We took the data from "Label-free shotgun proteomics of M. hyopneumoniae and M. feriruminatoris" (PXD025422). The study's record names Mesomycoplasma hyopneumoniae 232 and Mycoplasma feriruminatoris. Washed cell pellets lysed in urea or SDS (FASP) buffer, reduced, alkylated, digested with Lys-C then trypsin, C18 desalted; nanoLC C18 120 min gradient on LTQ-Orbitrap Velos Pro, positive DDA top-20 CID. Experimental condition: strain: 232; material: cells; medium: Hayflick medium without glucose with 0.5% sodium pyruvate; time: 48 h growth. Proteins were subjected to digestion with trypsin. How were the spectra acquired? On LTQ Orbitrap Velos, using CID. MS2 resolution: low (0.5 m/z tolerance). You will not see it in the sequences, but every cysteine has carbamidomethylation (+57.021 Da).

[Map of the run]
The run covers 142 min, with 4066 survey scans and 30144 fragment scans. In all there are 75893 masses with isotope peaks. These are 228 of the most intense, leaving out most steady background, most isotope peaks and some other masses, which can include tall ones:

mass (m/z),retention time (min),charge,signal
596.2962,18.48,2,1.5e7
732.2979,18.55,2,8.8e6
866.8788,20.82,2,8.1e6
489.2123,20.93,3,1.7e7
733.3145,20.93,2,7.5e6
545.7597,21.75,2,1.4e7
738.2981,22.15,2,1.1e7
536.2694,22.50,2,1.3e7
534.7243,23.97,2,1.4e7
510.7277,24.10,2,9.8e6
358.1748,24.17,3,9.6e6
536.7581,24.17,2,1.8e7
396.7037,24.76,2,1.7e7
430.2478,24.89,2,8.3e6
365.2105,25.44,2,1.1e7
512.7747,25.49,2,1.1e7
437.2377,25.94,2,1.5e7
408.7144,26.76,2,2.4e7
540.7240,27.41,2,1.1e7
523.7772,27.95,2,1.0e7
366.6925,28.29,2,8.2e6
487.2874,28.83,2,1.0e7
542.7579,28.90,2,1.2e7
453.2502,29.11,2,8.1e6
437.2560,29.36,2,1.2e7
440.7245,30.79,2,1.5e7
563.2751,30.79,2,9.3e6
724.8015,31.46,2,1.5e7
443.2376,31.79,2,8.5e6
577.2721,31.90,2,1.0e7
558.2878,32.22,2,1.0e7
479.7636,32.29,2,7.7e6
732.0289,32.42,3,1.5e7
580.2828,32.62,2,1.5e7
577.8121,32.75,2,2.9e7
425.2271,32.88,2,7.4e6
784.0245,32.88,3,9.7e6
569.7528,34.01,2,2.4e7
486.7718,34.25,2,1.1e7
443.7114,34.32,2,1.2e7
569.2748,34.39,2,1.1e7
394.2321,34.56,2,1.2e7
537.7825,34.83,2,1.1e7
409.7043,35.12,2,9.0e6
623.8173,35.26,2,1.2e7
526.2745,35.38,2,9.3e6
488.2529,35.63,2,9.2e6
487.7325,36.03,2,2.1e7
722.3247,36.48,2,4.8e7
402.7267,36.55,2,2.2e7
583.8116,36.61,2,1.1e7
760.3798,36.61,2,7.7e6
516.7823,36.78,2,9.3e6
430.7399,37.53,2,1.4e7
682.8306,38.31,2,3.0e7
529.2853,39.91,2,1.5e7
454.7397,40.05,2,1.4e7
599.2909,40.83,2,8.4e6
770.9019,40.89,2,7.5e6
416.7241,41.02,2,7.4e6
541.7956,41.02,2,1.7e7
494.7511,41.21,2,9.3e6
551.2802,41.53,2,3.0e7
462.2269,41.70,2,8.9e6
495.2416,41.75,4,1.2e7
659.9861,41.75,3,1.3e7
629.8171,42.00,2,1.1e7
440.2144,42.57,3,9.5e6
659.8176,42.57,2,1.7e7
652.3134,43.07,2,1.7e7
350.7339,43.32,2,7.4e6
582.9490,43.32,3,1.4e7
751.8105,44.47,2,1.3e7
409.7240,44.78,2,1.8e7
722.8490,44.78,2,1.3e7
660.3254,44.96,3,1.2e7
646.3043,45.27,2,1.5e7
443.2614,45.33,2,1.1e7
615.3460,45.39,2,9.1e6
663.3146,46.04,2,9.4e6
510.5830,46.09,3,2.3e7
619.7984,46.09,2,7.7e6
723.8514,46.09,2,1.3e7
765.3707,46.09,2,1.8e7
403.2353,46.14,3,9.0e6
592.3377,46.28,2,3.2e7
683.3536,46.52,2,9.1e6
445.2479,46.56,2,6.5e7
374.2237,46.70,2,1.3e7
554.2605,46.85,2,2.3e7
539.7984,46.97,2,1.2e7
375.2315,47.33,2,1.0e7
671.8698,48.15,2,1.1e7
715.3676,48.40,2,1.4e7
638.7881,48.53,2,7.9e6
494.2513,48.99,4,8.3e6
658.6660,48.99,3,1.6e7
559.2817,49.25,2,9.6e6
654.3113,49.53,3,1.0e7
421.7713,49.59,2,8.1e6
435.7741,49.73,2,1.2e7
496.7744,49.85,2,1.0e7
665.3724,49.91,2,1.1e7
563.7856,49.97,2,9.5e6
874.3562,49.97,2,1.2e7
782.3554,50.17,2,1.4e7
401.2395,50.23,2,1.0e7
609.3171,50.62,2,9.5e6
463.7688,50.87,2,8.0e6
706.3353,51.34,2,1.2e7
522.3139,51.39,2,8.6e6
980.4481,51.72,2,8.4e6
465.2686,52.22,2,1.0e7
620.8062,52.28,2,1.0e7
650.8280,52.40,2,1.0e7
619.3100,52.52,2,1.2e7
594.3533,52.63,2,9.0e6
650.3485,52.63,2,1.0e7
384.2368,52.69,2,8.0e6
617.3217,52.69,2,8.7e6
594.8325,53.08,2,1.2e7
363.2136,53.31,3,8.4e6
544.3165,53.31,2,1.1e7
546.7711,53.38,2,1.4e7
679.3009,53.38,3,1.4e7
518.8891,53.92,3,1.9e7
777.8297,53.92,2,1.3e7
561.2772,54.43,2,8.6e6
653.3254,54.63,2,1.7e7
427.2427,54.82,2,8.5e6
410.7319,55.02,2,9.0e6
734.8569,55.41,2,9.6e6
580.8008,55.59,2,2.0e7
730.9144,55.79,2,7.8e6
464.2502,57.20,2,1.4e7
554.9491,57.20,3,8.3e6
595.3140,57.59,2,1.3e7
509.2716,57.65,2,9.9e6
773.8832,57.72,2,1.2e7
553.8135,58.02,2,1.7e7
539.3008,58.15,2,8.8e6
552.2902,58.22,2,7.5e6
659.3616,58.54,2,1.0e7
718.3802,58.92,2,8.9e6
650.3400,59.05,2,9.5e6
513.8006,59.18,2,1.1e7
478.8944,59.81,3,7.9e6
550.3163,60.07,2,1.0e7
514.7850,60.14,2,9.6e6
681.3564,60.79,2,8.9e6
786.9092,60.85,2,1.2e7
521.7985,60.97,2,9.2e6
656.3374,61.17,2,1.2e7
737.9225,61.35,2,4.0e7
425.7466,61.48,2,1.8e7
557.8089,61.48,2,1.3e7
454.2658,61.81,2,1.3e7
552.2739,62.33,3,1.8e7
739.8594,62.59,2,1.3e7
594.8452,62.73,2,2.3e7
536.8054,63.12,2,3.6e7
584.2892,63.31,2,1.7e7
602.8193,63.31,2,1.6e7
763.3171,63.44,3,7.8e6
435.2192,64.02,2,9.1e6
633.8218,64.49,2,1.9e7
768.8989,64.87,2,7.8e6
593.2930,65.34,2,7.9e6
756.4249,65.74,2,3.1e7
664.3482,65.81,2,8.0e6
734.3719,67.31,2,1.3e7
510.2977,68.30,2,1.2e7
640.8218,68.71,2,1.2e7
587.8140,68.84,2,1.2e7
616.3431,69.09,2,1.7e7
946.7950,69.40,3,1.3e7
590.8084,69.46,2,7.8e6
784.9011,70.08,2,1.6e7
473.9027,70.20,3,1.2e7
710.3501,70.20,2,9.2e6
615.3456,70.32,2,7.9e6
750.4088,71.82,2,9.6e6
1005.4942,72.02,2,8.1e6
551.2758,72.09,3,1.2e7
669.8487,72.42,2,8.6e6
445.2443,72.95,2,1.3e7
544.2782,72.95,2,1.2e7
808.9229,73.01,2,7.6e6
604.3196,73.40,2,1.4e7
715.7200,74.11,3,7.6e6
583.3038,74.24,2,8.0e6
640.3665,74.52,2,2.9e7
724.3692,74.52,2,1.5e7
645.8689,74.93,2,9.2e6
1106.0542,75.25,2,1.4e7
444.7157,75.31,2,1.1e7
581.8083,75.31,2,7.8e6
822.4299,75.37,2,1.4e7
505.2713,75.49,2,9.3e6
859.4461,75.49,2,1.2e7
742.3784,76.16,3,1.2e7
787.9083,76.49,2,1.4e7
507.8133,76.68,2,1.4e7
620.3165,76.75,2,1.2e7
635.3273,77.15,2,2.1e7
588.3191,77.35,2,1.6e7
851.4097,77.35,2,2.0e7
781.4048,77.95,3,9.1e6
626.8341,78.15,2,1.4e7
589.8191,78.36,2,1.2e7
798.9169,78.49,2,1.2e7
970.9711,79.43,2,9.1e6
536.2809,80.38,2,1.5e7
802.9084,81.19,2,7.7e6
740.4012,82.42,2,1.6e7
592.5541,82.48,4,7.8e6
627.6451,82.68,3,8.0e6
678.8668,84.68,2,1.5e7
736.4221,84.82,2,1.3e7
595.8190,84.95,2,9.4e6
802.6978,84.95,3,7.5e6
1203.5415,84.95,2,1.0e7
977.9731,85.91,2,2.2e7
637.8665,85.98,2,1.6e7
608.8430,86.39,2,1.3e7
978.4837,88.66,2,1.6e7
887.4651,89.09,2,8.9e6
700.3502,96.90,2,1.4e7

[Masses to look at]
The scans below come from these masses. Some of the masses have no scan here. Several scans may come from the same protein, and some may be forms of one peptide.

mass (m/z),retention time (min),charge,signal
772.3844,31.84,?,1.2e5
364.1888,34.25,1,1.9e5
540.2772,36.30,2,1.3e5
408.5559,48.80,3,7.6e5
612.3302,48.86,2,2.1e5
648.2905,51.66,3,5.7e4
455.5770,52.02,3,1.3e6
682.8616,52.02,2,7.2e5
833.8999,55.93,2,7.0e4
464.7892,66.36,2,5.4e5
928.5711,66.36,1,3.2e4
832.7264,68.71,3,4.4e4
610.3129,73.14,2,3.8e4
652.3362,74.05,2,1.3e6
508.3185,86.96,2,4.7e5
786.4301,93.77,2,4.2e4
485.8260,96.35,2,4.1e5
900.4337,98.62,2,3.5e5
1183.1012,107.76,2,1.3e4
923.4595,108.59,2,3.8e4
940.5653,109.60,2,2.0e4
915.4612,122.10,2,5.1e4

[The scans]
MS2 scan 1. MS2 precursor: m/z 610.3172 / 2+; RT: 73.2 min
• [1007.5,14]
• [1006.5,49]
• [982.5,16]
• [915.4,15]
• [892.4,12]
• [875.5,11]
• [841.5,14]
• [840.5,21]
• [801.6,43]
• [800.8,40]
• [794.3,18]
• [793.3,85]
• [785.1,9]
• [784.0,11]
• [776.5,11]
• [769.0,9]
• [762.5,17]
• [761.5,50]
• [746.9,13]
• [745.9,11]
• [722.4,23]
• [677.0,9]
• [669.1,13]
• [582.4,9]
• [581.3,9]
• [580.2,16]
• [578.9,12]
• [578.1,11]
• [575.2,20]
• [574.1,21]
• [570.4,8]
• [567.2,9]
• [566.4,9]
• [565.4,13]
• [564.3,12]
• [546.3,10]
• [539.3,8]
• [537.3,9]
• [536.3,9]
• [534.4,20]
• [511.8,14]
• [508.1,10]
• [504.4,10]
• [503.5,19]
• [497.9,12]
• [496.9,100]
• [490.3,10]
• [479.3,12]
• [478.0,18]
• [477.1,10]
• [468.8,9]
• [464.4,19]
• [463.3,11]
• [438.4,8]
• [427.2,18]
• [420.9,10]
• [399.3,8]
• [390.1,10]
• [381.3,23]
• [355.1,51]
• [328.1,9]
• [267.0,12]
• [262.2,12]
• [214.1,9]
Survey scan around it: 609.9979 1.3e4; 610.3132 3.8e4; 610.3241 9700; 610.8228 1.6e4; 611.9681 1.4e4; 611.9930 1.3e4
Ions assigned:
mz,ion
390.1,y3 +WGK
537.3,y4 +F
722.4,y6 +AN
793.3,y7 +A
892.4,y8 +V
1006.5,y9 +N
214.1,b2 +NV
328.1,b3 +N
427.2,b4 +V
399.3,a4
794.3,y7 M+1
1007.5,y9 M+1
Sequence: NVNVAANFWGK (0.65); else something unlisted (0.35)
Source protein: CDP-diacylglycerol--glycerol-3-phosphate 3-phosphatidyltransferase (psgA, Q601V2, Mesomycoplasma hyopneumoniae), if the peptide is right

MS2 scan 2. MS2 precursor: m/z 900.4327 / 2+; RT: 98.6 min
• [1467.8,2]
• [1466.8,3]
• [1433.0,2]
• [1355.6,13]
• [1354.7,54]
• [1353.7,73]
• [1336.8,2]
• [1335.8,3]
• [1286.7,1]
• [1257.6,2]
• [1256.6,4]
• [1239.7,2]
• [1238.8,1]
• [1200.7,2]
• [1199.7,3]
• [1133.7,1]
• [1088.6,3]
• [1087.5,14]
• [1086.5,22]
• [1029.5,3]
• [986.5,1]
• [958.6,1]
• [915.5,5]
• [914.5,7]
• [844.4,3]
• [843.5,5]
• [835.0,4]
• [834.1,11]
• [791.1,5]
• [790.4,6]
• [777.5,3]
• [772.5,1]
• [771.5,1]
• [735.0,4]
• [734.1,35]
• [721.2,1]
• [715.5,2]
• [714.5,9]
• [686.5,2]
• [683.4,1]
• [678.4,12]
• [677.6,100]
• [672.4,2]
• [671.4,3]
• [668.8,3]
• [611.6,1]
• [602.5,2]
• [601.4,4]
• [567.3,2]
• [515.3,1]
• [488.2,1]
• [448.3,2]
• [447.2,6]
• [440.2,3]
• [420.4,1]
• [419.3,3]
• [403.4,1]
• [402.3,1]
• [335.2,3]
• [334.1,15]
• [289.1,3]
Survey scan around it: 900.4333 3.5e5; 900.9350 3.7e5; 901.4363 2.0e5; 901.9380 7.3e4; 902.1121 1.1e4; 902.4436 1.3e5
Ions assigned:
mz,ion
515.3,y4
671.4,y5 +R
843.5,y7 +GD
914.5,y8 +A
1029.5,y9 +D
1086.5,y10 +G
1199.7,y11 +I
1256.6,y12 +G
1353.7,y13 +P
677.6,y13++
1466.8,y14 +I
734.1,y14++
334.1,b3 +GYI
447.2,b4 +I
601.4,b6 +PG
714.5,b7 +I
771.5,b8 +G
834.1,b16++
1335.8,y13-H2O
419.3,a4
686.5,a7
448.3,b4 M+1
672.4,y5 M+1
715.5,b7 M+1
844.4,y7 M+1
915.5,y8 M+1
1087.5,y10 M+1
1200.7,y11 M+1
1257.6,y12 M+1
1336.8,y13-H2O M+1
1354.7,y13 M+1
1467.8,y14 M+1
Sequence: GYIIPGIGDAGDRFFSD (0.99)
Source protein: Uracil phosphoribosyltransferase (upp, Q600B3, Mesomycoplasma hyopneumoniae)

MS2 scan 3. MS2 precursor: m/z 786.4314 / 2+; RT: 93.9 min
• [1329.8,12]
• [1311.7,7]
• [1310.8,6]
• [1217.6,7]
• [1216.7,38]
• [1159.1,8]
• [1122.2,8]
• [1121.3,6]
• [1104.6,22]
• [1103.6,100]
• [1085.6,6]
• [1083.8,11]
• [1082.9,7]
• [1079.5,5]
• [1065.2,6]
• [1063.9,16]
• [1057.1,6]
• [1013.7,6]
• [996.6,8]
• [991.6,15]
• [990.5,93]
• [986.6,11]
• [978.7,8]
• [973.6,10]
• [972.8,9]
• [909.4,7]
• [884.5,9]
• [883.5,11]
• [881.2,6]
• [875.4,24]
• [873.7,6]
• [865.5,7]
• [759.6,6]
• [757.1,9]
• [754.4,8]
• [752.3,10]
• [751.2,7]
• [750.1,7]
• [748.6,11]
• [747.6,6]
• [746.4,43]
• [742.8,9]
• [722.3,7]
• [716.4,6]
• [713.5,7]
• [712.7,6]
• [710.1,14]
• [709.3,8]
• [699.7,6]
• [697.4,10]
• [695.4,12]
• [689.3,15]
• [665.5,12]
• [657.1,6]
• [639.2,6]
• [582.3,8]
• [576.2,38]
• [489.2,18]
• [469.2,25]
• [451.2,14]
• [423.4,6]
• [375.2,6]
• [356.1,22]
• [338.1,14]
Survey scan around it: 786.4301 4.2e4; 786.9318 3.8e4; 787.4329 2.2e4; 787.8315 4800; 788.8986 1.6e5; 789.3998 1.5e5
Ions assigned:
mz,ion
375.2,y3 +LDK
489.2,y4 +N
576.2,y5 +S
689.3,y6 +L
746.4,y7 +G
875.4,y8 +E
990.5,y9 +D
1103.6,y10 +I
1216.7,y11 +I
1329.8,y12 +L
665.5,y12++
356.1,b3 +EIL
469.2,b4 +I
582.3,b5 +I
697.4,b6 +D
883.5,b8 +EG
996.6,b9 +L
1083.8,b10 +S
1310.8,b12 +NL
1085.6,y10-H2O
1311.7,y12-H2O
338.1,b3-H2O
451.2,b4-H2O
865.5,b8-H2O
978.7,b9-H2O
747.6,y7 M+1
991.6,y9 M+1
1104.6,y10 M+1
1217.6,y11 M+1
Sequence: EILIIDEGLSNLDK (0.99)
Source protein: ABC transporter ATP-binding protein (mhp649, Q5ZZQ8, Mesomycoplasma hyopneumoniae)

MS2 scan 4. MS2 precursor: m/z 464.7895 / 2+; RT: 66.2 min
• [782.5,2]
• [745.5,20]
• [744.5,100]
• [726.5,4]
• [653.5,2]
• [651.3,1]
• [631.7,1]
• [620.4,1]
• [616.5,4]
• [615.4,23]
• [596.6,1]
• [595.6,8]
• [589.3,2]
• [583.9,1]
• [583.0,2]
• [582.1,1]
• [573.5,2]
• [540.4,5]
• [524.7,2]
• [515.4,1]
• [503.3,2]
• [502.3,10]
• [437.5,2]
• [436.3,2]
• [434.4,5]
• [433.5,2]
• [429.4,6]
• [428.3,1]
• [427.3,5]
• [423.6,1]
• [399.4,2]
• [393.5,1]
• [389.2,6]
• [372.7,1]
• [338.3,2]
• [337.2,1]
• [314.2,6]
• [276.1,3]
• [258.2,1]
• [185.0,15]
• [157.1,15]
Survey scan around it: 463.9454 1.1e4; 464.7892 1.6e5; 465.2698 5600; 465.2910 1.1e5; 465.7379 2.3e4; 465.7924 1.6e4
Ions assigned:
mz,ion
276.1,y2 +EK
389.2,y3 +L
502.3,y4 +I
615.4,y5 +I
744.5,y6 +E
429.4,y7++ +I
185.0,b2 +AI
314.2,b3 +E
427.3,b4 +I
540.4,b5 +I
653.5,b6 +L
782.5,b7 +E
726.5,y6-H2O
157.1,a2
428.3,b4 M+1
503.3,y4 M+1
616.5,y5 M+1
745.5,y6 M+1
Sequence: AIEIILEK (0.99)
Source protein: Uracil phosphoribosyltransferase (upp, Q600B3, Mesomycoplasma hyopneumoniae)

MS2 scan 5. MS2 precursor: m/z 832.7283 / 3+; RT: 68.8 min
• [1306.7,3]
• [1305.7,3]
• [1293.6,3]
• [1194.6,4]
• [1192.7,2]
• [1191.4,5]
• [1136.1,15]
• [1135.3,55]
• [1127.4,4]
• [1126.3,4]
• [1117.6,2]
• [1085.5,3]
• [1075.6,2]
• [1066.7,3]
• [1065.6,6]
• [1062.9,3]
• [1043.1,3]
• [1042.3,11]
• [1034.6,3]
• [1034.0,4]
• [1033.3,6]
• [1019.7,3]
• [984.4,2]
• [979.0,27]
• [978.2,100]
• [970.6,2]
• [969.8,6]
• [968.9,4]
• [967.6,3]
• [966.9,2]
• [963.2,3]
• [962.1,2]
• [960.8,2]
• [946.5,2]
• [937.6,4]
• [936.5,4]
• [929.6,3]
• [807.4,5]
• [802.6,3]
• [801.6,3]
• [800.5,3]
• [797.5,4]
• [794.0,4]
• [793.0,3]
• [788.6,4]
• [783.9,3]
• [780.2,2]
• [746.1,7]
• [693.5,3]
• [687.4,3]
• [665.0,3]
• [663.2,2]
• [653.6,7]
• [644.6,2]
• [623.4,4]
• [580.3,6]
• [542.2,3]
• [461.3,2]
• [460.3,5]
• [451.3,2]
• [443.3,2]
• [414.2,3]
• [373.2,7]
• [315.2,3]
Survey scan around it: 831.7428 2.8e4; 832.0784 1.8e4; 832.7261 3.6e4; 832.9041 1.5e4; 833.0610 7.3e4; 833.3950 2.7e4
Ions assigned: nothing assigned
Sequence: unknown

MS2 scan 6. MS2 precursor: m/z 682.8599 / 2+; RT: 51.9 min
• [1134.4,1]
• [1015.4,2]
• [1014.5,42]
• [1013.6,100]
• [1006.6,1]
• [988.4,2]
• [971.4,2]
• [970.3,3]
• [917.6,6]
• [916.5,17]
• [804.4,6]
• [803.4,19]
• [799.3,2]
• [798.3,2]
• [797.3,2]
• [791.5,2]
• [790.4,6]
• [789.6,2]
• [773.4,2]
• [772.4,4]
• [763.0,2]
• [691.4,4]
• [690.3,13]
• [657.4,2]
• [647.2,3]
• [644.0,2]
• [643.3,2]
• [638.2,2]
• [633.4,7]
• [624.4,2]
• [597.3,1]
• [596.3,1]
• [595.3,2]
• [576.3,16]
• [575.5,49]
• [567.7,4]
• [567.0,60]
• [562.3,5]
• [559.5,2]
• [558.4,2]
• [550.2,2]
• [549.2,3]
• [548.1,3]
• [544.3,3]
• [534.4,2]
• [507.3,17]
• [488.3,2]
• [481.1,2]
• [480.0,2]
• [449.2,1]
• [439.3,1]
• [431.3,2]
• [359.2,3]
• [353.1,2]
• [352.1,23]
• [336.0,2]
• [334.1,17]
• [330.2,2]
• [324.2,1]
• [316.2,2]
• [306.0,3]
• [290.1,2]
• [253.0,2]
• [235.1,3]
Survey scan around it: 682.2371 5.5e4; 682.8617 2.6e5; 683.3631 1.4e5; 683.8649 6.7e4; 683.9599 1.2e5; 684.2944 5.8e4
Ions assigned:
mz,ion
359.2,y3 +IAR
488.3,y4 +E
690.3,y6 +DS
803.4,y7 +I
916.5,y8 +L
1013.6,y9 +P
507.3,y9++
576.3,y10++ +H
633.4,y11++ +D
352.1,b3 +VDH
562.3,b5 +PL
790.4,b7 +ID
567.0,y10-H2O++
334.1,b3-H2O
544.3,b5-H2O
772.4,b7-H2O
534.4,a5
353.1,b3 M+1
691.4,y6 M+1
773.4,b7-H2O M+1
791.5,b7 M+1
804.4,y7 M+1
917.6,y8 M+1
1014.5,y9 M+1
Sequence: VDHPLIDSEIAR (0.99)
Source protein: Uracil phosphoribosyltransferase (upp, Q600B3, Mesomycoplasma hyopneumoniae)

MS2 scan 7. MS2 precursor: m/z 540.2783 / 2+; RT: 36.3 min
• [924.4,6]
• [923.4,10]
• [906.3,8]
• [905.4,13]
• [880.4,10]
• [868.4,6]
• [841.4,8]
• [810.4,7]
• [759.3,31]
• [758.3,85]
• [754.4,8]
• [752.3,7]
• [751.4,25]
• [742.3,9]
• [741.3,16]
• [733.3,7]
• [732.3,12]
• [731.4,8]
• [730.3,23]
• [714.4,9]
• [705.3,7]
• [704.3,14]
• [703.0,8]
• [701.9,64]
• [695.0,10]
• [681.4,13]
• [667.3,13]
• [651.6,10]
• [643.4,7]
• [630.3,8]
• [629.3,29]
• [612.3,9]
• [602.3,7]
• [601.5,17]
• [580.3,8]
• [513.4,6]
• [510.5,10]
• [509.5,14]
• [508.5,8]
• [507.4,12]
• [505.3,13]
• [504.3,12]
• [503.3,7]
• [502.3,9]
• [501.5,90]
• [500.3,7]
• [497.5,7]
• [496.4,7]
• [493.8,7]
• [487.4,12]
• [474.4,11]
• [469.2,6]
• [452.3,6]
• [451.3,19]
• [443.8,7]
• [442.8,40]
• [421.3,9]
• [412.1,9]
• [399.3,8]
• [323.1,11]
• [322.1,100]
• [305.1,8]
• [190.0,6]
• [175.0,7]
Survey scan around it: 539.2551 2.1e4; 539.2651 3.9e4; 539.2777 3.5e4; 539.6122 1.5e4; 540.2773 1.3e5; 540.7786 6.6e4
Ions assigned:
mz,ion
175.0,y1 +R
322.1,y2 +F
451.3,y3 +E
580.3,y4 +E
681.4,y5 +T
810.4,y6 +E
923.4,y7 +L
399.3,b3 +RLE
500.3,b4 +T
629.3,b5 +E
758.3,b6 +E
905.4,b7 +F
305.1,y2-NH3
612.3,b5-NH3
741.3,b6-NH3
730.3,a6
452.3,y3 M+1
630.3,b5 M+1
742.3,b6-NH3 M+1
759.3,b6 M+1
924.4,y7 M+1
Sequence: RLETEEFR (0.99)
Source protein: Uracil phosphoribosyltransferase (upp, Q600B3, Mesomycoplasma hyopneumoniae)

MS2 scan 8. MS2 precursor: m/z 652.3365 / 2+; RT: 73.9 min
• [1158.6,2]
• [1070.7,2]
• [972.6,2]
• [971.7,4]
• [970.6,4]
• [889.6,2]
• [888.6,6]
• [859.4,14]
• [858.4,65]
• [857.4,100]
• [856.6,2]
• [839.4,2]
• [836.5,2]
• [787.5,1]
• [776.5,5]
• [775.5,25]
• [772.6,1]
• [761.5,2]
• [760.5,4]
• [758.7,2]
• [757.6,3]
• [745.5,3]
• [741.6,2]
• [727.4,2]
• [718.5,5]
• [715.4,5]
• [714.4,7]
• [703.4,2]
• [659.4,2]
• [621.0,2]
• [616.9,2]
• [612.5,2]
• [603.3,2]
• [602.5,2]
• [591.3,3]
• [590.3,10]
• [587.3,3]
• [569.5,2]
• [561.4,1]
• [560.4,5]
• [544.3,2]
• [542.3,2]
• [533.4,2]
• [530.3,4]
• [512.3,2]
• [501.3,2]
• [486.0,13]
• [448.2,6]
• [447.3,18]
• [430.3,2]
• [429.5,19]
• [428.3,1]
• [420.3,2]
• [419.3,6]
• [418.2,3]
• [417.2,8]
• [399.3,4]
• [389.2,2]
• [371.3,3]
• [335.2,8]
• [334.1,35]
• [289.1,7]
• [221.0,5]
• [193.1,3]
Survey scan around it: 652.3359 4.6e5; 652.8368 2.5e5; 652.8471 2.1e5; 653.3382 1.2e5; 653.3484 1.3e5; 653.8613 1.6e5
Against scan 2, the neutral mass is about 496.19 Da lighter. Recurring here: scan 2's b3, b4 and b7. Moved by the same mass, divided by the ion's charge: that scan's y10 to 590.3 (y6 here), y12 to 760.5 (y8 here), y13 to 857.4 (y9 here), y14 to 970.6 (y10 here), y14++ to 486.0 (y10++ here).
Ions assigned:
mz,ion
590.3,y6
760.5,y8 +GI
857.4,y9 +P
970.6,y10 +I
486.0,y10++
221.0,b2 +GY
334.1,b3 +I
447.3,b4 +I
714.4,b7 +PGI
193.1,a2
419.3,a4
429.5,y9++ or b4-H2O
448.2,b4 M+1
591.3,y6 M+1
761.5,y8 M+1
858.4,y9 M+1
Sequence: GYIIPGIGDAGDR (0.99)
Source protein: Uracil phosphoribosyltransferase (upp, Q600B3, Mesomycoplasma hyopneumoniae)

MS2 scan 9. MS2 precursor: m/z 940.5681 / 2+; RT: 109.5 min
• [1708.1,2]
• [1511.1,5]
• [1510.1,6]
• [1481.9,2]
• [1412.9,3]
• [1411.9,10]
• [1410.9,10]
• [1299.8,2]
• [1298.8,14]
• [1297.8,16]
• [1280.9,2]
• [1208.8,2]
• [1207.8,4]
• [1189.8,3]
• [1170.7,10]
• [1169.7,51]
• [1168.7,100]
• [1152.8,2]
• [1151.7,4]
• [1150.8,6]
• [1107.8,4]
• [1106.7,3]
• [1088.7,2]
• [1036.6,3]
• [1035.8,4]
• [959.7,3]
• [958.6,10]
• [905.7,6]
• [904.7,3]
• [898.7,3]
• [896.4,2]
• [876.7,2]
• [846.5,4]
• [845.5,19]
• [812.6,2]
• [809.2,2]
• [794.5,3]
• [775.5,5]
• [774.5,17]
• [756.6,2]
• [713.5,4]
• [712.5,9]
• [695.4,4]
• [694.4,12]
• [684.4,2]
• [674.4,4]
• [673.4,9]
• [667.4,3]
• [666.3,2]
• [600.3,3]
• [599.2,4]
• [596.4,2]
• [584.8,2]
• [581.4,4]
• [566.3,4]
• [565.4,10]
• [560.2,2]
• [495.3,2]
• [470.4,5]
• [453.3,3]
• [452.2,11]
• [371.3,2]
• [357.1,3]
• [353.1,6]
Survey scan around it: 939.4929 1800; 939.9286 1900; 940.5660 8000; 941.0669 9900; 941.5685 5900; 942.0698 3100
Ions assigned:
mz,ion
673.4,y6
774.5,y7 +T
845.5,y8 +A
958.6,y9 +L
1168.7,y11 +PI
1297.8,y12 +E
1410.9,y13 +L
371.3,b4
470.4,b5 +V
712.5,b7 +LE
1035.8,b10 +PIL
1106.7,b11 +A
1207.8,b12 +T
756.6,y7-H2O
1150.8,y11-H2O
452.2,b5-H2O
565.4,b6-H2O
694.4,b7-H2O
904.7,b9-H2O
1088.7,b11-H2O
1189.8,b12-H2O
684.4,a7
453.3,b5-H2O M+1
566.3,b6-H2O M+1
674.4,y6 M+1
713.5,b7 M+1
775.5,y7 M+1
846.5,y8 M+1
959.7,y9 M+1
1036.6,b10 M+1
1169.7,y11 M+1
1208.8,b12 M+1
1298.8,y12 M+1
1411.9,y13 M+1
Sequence: SVAIVLEPILATGNTLIR (0.99)
Source protein: Uracil phosphoribosyltransferase (upp, Q600B3, Mesomycoplasma hyopneumoniae)

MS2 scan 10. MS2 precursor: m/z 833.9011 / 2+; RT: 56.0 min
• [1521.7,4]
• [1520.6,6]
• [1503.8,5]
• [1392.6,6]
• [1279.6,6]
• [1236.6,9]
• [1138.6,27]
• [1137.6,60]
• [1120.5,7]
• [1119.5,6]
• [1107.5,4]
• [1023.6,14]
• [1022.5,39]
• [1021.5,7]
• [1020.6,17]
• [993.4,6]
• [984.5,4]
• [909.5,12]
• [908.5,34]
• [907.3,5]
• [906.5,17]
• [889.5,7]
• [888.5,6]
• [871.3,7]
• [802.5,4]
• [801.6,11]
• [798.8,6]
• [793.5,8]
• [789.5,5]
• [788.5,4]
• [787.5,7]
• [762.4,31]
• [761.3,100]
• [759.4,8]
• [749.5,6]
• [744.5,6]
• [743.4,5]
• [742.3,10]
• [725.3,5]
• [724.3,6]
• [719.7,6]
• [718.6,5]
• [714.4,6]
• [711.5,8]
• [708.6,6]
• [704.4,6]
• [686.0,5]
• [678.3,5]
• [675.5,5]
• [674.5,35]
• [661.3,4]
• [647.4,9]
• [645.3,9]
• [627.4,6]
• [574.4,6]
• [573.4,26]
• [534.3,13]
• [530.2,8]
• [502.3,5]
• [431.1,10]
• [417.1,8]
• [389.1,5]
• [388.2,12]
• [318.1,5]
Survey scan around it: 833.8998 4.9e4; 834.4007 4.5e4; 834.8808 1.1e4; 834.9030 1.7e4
Ions assigned:
mz,ion
388.2,y3 +IQK
573.4,y5 +GQ
674.5,y6 +T
761.3,y7 +S
908.5,y8 +F
1022.5,y9 +N
1137.6,y10 +D
1236.6,y11 +V
431.1,b4
530.2,b5 +V
645.3,b6 +D
759.4,b7 +N
906.5,b8 +F
993.4,b9 +S
1279.6,b12 +TGQ
1392.6,b13 +I
1520.6,b14 +Q
744.5,y7-NH3
1119.5,y10-H2O
1120.5,y10-NH3
627.4,b6-H2O
742.3,b7-NH3
888.5,b8-H2O
889.5,b8-NH3
1503.8,b14-NH3
502.3,a5
574.4,y5 M+1
675.5,y6 M+1
762.4,y7 M+1
907.3,b8 M+1
909.5,y8 M+1
1023.6,y9 M+1
1138.6,y10 M+1
1521.7,b14 M+1
Sequence: IDSDVDNFSTGQIQK (0.99)
Source protein: ABC transporter ATP-binding protein (mhp649, Q5ZZQ8, Mesomycoplasma hyopneumoniae)

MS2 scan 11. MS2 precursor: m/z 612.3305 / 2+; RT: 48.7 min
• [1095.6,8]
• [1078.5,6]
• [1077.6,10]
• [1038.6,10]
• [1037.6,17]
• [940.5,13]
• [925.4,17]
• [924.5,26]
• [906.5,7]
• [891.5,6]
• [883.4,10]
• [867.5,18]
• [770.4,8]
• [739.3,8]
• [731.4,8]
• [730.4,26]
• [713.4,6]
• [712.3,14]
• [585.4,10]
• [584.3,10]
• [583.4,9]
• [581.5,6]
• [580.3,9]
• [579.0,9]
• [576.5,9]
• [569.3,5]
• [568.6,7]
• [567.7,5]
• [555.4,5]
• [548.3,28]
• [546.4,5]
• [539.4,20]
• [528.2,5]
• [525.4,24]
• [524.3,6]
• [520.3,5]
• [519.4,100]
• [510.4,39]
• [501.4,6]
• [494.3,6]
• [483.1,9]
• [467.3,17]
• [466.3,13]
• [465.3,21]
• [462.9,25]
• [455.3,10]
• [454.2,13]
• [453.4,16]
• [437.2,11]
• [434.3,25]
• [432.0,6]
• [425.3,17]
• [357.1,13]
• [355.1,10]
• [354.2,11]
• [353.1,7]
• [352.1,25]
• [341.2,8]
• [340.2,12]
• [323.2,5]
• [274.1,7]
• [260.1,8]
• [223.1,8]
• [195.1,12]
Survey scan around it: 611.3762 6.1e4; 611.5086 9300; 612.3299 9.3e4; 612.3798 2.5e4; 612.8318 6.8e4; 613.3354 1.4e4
Ions assigned:
mz,ion
341.2,y3 +GHK
454.2,y4 +L
730.4,y6 +EF
867.5,y7 +H
434.3,y7++
924.5,y8 +G
462.9,y8++
1037.6,y9 +L
519.4,y9++
357.1,b4
494.3,b5 +H
770.4,b7 +EF
883.4,b8 +L
940.5,b9 +G
1077.6,b10 +H
323.2,y3-H2O
437.2,y4-NH3
583.4,y5-H2O
584.3,y5-NH3
906.5,y8-H2O
510.4,y9-H2O++
731.4,y6 M+1
925.4,y8 M+1
1038.6,y9 M+1
1078.5,b10 M+1
Sequence: SVLGHEFLGHK (0.99)
Source protein: Uracil phosphoribosyltransferase (upp, Q600B3, Mesomycoplasma hyopneumoniae)

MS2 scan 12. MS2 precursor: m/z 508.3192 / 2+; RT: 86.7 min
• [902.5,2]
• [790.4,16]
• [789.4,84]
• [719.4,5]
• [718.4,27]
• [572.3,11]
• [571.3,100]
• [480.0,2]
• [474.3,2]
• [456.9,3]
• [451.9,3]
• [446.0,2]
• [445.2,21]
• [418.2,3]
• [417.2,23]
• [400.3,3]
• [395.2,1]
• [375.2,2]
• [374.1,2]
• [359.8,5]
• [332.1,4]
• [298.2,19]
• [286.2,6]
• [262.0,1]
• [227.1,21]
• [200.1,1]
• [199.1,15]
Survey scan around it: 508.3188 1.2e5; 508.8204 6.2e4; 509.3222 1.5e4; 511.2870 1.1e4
Ions assigned:
mz,ion
375.2,y3 +LSR
474.3,y4 +V
571.3,y5 +P
286.2,y5++
718.4,y6 +F
359.8,y6++
789.4,y7 +A
902.5,y8 +L
451.9,y8++
227.1,b2 +LL
298.2,b3 +A
445.2,b4 +F
199.1,a2
417.2,a4
446.0,b4 M+1
572.3,y5 M+1
719.4,y6 M+1
790.4,y7 M+1
Sequence: LLAFPVLSR (0.99)
Source protein: Uracil phosphoribosyltransferase (upp, Q600B3, Mesomycoplasma hyopneumoniae)

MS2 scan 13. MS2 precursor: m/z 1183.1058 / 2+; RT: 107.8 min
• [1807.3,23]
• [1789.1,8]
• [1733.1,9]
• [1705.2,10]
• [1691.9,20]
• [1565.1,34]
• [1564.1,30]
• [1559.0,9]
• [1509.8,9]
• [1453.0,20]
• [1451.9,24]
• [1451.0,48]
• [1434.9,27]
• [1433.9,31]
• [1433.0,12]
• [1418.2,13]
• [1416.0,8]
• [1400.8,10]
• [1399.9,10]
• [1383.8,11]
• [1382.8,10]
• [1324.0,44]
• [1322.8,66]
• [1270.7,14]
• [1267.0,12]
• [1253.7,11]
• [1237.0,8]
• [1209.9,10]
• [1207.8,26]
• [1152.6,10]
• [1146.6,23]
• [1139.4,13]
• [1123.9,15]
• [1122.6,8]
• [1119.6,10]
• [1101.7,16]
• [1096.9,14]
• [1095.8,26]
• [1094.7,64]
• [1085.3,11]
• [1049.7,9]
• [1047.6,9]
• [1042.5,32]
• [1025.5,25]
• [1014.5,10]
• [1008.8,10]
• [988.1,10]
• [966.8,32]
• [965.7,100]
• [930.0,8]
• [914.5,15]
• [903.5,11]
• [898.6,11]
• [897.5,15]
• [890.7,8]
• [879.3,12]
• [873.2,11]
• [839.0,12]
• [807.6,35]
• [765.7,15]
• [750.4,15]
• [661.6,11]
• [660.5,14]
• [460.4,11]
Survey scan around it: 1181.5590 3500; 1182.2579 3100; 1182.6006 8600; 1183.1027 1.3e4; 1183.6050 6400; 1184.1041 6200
Ions assigned:
mz,ion
460.4,y4
660.5,y6 +SL
807.6,y7 +F
965.7,y9 +GT
1094.7,y10 +E
1207.8,y11 +L
1322.8,y12 +D
1451.0,y13 +Q
1691.9,y15 +QL
903.5,y16++ +N
914.5,b8
1042.5,b9 +Q
1270.7,b11 +DL
1399.9,b12 +E
1433.9,y13-NH3
1789.1,y16-NH3
897.5,b8-NH3
1025.5,b9-NH3
1253.7,b11-NH3
1014.5,a9
898.6,b8-NH3 M+1
966.8,y9 M+1
1095.8,y10 M+1
1324.0,y12 M+1
1400.8,b12 M+1
1434.9,y13-NH3 M+1
1451.9,y13 M+1
Sequence: VENSENQLQDLEGTFSLISIK isolated at M+1 (0.99)
Source protein: ABC transporter ATP-binding protein (mhp649, Q5ZZQ8, Mesomycoplasma hyopneumoniae)

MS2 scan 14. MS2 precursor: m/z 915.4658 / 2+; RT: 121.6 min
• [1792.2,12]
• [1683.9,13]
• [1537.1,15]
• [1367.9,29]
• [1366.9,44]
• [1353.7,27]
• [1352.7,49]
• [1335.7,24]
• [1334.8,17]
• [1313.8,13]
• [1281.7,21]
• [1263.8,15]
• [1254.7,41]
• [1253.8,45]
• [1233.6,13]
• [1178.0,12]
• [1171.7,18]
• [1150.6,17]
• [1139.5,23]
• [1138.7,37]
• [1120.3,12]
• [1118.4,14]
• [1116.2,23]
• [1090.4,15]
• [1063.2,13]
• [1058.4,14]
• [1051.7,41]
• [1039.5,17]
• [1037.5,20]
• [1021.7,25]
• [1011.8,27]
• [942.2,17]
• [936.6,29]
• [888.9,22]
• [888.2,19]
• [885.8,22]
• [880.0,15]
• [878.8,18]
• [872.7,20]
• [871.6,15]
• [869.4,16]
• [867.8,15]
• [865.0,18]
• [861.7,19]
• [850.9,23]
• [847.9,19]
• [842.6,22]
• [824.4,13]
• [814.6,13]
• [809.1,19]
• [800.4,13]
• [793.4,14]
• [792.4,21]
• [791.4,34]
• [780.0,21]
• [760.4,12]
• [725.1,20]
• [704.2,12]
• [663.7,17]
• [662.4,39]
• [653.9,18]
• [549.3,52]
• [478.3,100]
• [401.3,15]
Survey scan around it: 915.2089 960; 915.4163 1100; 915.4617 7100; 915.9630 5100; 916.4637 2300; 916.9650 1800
Ions assigned:
mz,ion
478.3,y4
549.3,y5 +A
662.4,y6 +L
791.4,y7 +E
1051.7,y9 +FL
1138.7,y10 +S
1253.8,y11 +D
1366.9,y12 +L
880.0,y16++
1039.5,b10
1281.7,b12 +EL
1352.7,b13 +A
1683.9,b16 +PYA
1150.6,b11-H2O
1334.8,b13-H2O
792.4,y7 M+1
1139.5,y10 M+1
1254.7,y11 M+1
1353.7,b13 M+1
1367.9,y12 M+1
Sequence: AGFGMLDSFLELAPYAK (0.90)
Source protein: Uracil phosphoribosyltransferase (upp, Q600B3, Mesomycoplasma hyopneumoniae)

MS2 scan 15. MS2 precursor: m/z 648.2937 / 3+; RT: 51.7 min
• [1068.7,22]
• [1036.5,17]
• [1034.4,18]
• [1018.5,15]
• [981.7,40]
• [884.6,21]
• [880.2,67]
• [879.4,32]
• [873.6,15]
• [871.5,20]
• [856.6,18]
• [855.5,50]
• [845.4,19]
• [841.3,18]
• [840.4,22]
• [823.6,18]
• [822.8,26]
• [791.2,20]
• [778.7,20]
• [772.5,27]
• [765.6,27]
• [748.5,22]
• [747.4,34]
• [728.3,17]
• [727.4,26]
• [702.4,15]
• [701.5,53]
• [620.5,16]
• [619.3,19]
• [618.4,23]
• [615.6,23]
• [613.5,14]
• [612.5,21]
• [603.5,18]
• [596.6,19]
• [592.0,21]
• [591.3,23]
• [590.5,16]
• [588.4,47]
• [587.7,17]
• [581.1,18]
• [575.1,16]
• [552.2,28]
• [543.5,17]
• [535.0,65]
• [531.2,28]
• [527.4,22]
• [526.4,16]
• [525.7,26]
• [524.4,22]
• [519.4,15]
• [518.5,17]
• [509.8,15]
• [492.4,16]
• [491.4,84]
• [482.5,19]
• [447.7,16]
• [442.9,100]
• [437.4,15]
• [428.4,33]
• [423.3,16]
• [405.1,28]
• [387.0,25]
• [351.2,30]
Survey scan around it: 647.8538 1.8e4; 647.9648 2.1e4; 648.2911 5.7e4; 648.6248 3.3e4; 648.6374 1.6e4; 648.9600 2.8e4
Ions assigned: nothing assigned
Sequence: no confident match

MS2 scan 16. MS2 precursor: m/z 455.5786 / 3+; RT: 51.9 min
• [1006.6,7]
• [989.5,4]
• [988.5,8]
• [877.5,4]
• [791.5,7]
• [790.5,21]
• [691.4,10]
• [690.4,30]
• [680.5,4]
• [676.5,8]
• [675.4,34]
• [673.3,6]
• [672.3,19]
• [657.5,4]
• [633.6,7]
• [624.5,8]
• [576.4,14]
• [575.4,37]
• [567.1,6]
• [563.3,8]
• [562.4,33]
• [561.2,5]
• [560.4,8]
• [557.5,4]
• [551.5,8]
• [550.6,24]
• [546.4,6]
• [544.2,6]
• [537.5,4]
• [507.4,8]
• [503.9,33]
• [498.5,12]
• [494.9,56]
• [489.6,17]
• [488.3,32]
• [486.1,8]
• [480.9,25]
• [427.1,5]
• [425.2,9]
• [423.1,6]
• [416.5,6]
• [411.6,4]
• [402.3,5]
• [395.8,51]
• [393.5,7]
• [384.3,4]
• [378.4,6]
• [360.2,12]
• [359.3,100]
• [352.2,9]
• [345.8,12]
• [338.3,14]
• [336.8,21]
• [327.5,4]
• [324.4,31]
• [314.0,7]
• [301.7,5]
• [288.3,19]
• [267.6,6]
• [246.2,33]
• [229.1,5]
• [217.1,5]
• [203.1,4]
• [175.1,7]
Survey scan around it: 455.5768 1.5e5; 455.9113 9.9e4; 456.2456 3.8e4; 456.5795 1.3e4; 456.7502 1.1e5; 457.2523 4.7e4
The same neutral mass as scan 6, in a different charge state and at about the same time. Recurring here: scan 6's b3, b5, b7, y3, y4, y6, y9++ and y11++.
Ions assigned:
mz,ion
175.1,y1 +R
246.2,y2 +A
359.3,y3 +I
488.3,y4 +E
575.4,y5 +S
288.3,y5++
690.4,y6 +D
345.8,y6++
402.3,y7++ +I
507.4,y9++ +PL
633.6,y11++ +DH
352.2,b3 +VDH
562.4,b5 +PL
675.4,b6 +I
338.3,b6++
790.5,b7 +D
395.8,b7++
877.5,b8 +S
1006.6,b9 +E
503.9,b9++
560.4,b10++ +I
672.3,y6-H2O
336.8,y6-H2O++
498.5,y9-H2O++
624.5,y11-H2O++
988.5,b9-H2O
494.9,b9-H2O++
324.4,a3
360.2,y3 M+1
563.3,b5 M+1
576.4,y5 M+1
676.5,b6 M+1
691.4,y6 M+1
791.5,b7 M+1
989.5,b9-H2O M+1
Sequence: VDHPLIDSEIAR (0.99)
Source protein: Uracil phosphoribosyltransferase (upp, Q600B3, Mesomycoplasma hyopneumoniae)

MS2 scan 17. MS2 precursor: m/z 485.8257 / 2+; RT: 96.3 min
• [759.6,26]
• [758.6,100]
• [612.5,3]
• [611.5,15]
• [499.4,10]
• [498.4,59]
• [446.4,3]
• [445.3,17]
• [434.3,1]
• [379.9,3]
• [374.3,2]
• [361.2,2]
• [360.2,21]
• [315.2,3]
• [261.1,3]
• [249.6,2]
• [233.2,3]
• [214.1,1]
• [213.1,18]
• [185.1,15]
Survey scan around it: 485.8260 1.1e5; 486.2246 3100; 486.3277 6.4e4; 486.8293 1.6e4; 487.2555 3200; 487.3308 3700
Ions assigned:
mz,ion
498.4,y4
611.5,y5 +I
758.6,y6 +F
379.9,y6++
213.1,b2 +LV
360.2,b3 +F
185.1,a2
445.3,a4
361.2,b3 M+1
499.4,y4 M+1
612.5,y5 M+1
759.6,y6 M+1
Sequence: LVFIPILR (0.90)
Source protein: Uracil phosphoribosyltransferase (upp, Q600B3, Mesomycoplasma hyopneumoniae)

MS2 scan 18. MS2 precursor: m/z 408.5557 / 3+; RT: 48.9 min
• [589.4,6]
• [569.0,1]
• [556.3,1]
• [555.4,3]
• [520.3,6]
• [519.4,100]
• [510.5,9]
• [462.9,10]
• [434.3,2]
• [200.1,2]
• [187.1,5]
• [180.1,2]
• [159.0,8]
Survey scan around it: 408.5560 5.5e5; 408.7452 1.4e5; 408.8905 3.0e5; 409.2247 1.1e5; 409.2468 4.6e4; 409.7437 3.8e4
The same neutral mass as scan 11, in a different charge state and at about the same time. Recurring here: that scan's y7++, y8++ and y9++.
Ions assigned:
mz,ion
434.3,y7++
462.9,y8++ +G
519.4,y9++ +L
187.1,b2 +SV
510.5,y9-H2O++
159.0,a2
Sequence: SVLGHEFLGHK (0.90)
Source protein: Uracil phosphoribosyltransferase (upp, Q600B3, Mesomycoplasma hyopneumoniae)

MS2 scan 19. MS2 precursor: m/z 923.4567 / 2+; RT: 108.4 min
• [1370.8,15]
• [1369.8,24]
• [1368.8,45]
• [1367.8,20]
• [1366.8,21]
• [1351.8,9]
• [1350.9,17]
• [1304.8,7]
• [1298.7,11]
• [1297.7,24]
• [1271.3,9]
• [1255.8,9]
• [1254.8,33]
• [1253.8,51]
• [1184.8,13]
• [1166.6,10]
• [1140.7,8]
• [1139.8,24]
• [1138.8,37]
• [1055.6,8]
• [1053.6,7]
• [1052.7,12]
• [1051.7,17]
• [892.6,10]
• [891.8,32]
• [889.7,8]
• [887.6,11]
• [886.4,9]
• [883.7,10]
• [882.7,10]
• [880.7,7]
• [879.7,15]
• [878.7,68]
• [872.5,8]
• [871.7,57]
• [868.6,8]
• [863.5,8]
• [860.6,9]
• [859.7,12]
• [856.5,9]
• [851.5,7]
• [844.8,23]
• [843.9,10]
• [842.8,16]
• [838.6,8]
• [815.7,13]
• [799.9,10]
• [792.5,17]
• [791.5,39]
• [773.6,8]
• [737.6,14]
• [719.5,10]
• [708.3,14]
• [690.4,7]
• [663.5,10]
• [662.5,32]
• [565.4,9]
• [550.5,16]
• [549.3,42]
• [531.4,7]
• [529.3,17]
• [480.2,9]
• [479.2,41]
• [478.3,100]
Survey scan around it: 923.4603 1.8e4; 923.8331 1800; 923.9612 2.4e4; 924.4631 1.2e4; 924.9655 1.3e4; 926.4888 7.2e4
Compared with scan 14, the neutral mass is about 15.98 Da heavier. Recurring here: that scan's y4, y5, y6, y7, y9, y10, y11 and y12. Shifted by that mass: that scan's b10 to 1055.6, b12 to 1297.7, b13 to 1368.8.
Ions assigned:
mz,ion
478.3,y4
549.3,y5 +A
662.5,y6 +L
791.5,y7 +E
1051.7,y9 +FL
1138.8,y10 +S
1253.8,y11 +D
1366.8,y12 +L
859.7,y15++ +FGM[Oxidation]
708.3,b7
1055.6,b10 +SFL
1184.8,b11 +E
1297.7,b12 +L
1368.8,b13 +A
531.4,y5-H2O
887.6,y8-NH3
690.4,b7-H2O
1166.6,b11-H2O
565.4,a6
479.2,y4 M+1
550.5,y5 M+1
663.5,y6 M+1
792.5,y7 M+1
1052.7,y9 M+1
1139.8,y10 M+1
1254.8,y11 M+1
1298.7,b12 M+1
1367.8,y12 M+1
1369.8,b13 M+1
Sequence: AGFGM[Oxidation]LDSFLELAPYAK (0.99)
Source protein: Uracil phosphoribosyltransferase (upp, Q600B3, Mesomycoplasma hyopneumoniae)

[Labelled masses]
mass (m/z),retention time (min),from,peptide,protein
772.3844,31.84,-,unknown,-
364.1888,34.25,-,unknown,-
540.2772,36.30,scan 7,RLETEEFR,upp
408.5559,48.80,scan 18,SVLGHEFLGHK,upp
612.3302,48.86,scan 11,SVLGHEFLGHK,upp
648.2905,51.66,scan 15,unknown,-
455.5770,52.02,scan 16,VDHPLIDSEIAR,upp
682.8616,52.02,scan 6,VDHPLIDSEIAR,upp
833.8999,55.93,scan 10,IDSDVDNFSTGQIQK,mhp649
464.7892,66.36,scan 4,AIEIILEK,upp
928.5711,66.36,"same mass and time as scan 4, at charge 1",AIEIILEK,upp
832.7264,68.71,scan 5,unknown,-
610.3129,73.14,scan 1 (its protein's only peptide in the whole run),NVNVAANFWGK (uncertain),"psgA, if the peptide is right (rests on one peptide)"
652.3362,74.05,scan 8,GYIIPGIGDAGDR,upp
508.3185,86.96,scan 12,LLAFPVLSR,upp
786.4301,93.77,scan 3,EILIIDEGLSNLDK,mhp649
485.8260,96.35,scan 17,LVFIPILR,upp
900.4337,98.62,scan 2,GYIIPGIGDAGDRFFSD,upp
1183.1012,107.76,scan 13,VENSENQLQDLEGTFSLISIK isolated at M+1,mhp649
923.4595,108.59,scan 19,AGFGM[Oxidation]LDSFLELAPYAK,upp
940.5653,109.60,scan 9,SVAIVLEPILATGNTLIR,upp
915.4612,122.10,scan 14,AGFGMLDSFLELAPYAK,upp

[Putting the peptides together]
- Scans 2, 4, 6, 7, 8, 9, 11, 12, 14, 16, 17, 18 and 19: 10 peptides of Uracil phosphoribosyltransferase (upp, Q600B3, Mesomycoplasma hyopneumoniae). These scans cover residues 5-16, 36-51, 54-64, 69-93, 121-146 and 188-204 of its 204 residues.
- Scans 3, 10 and 13: 3 peptides of ABC transporter ATP-binding protein (mhp649, Q5ZZQ8, Mesomycoplasma hyopneumoniae). These scans cover residues 320-340, 460-474 and 486-499 of its 539 residues.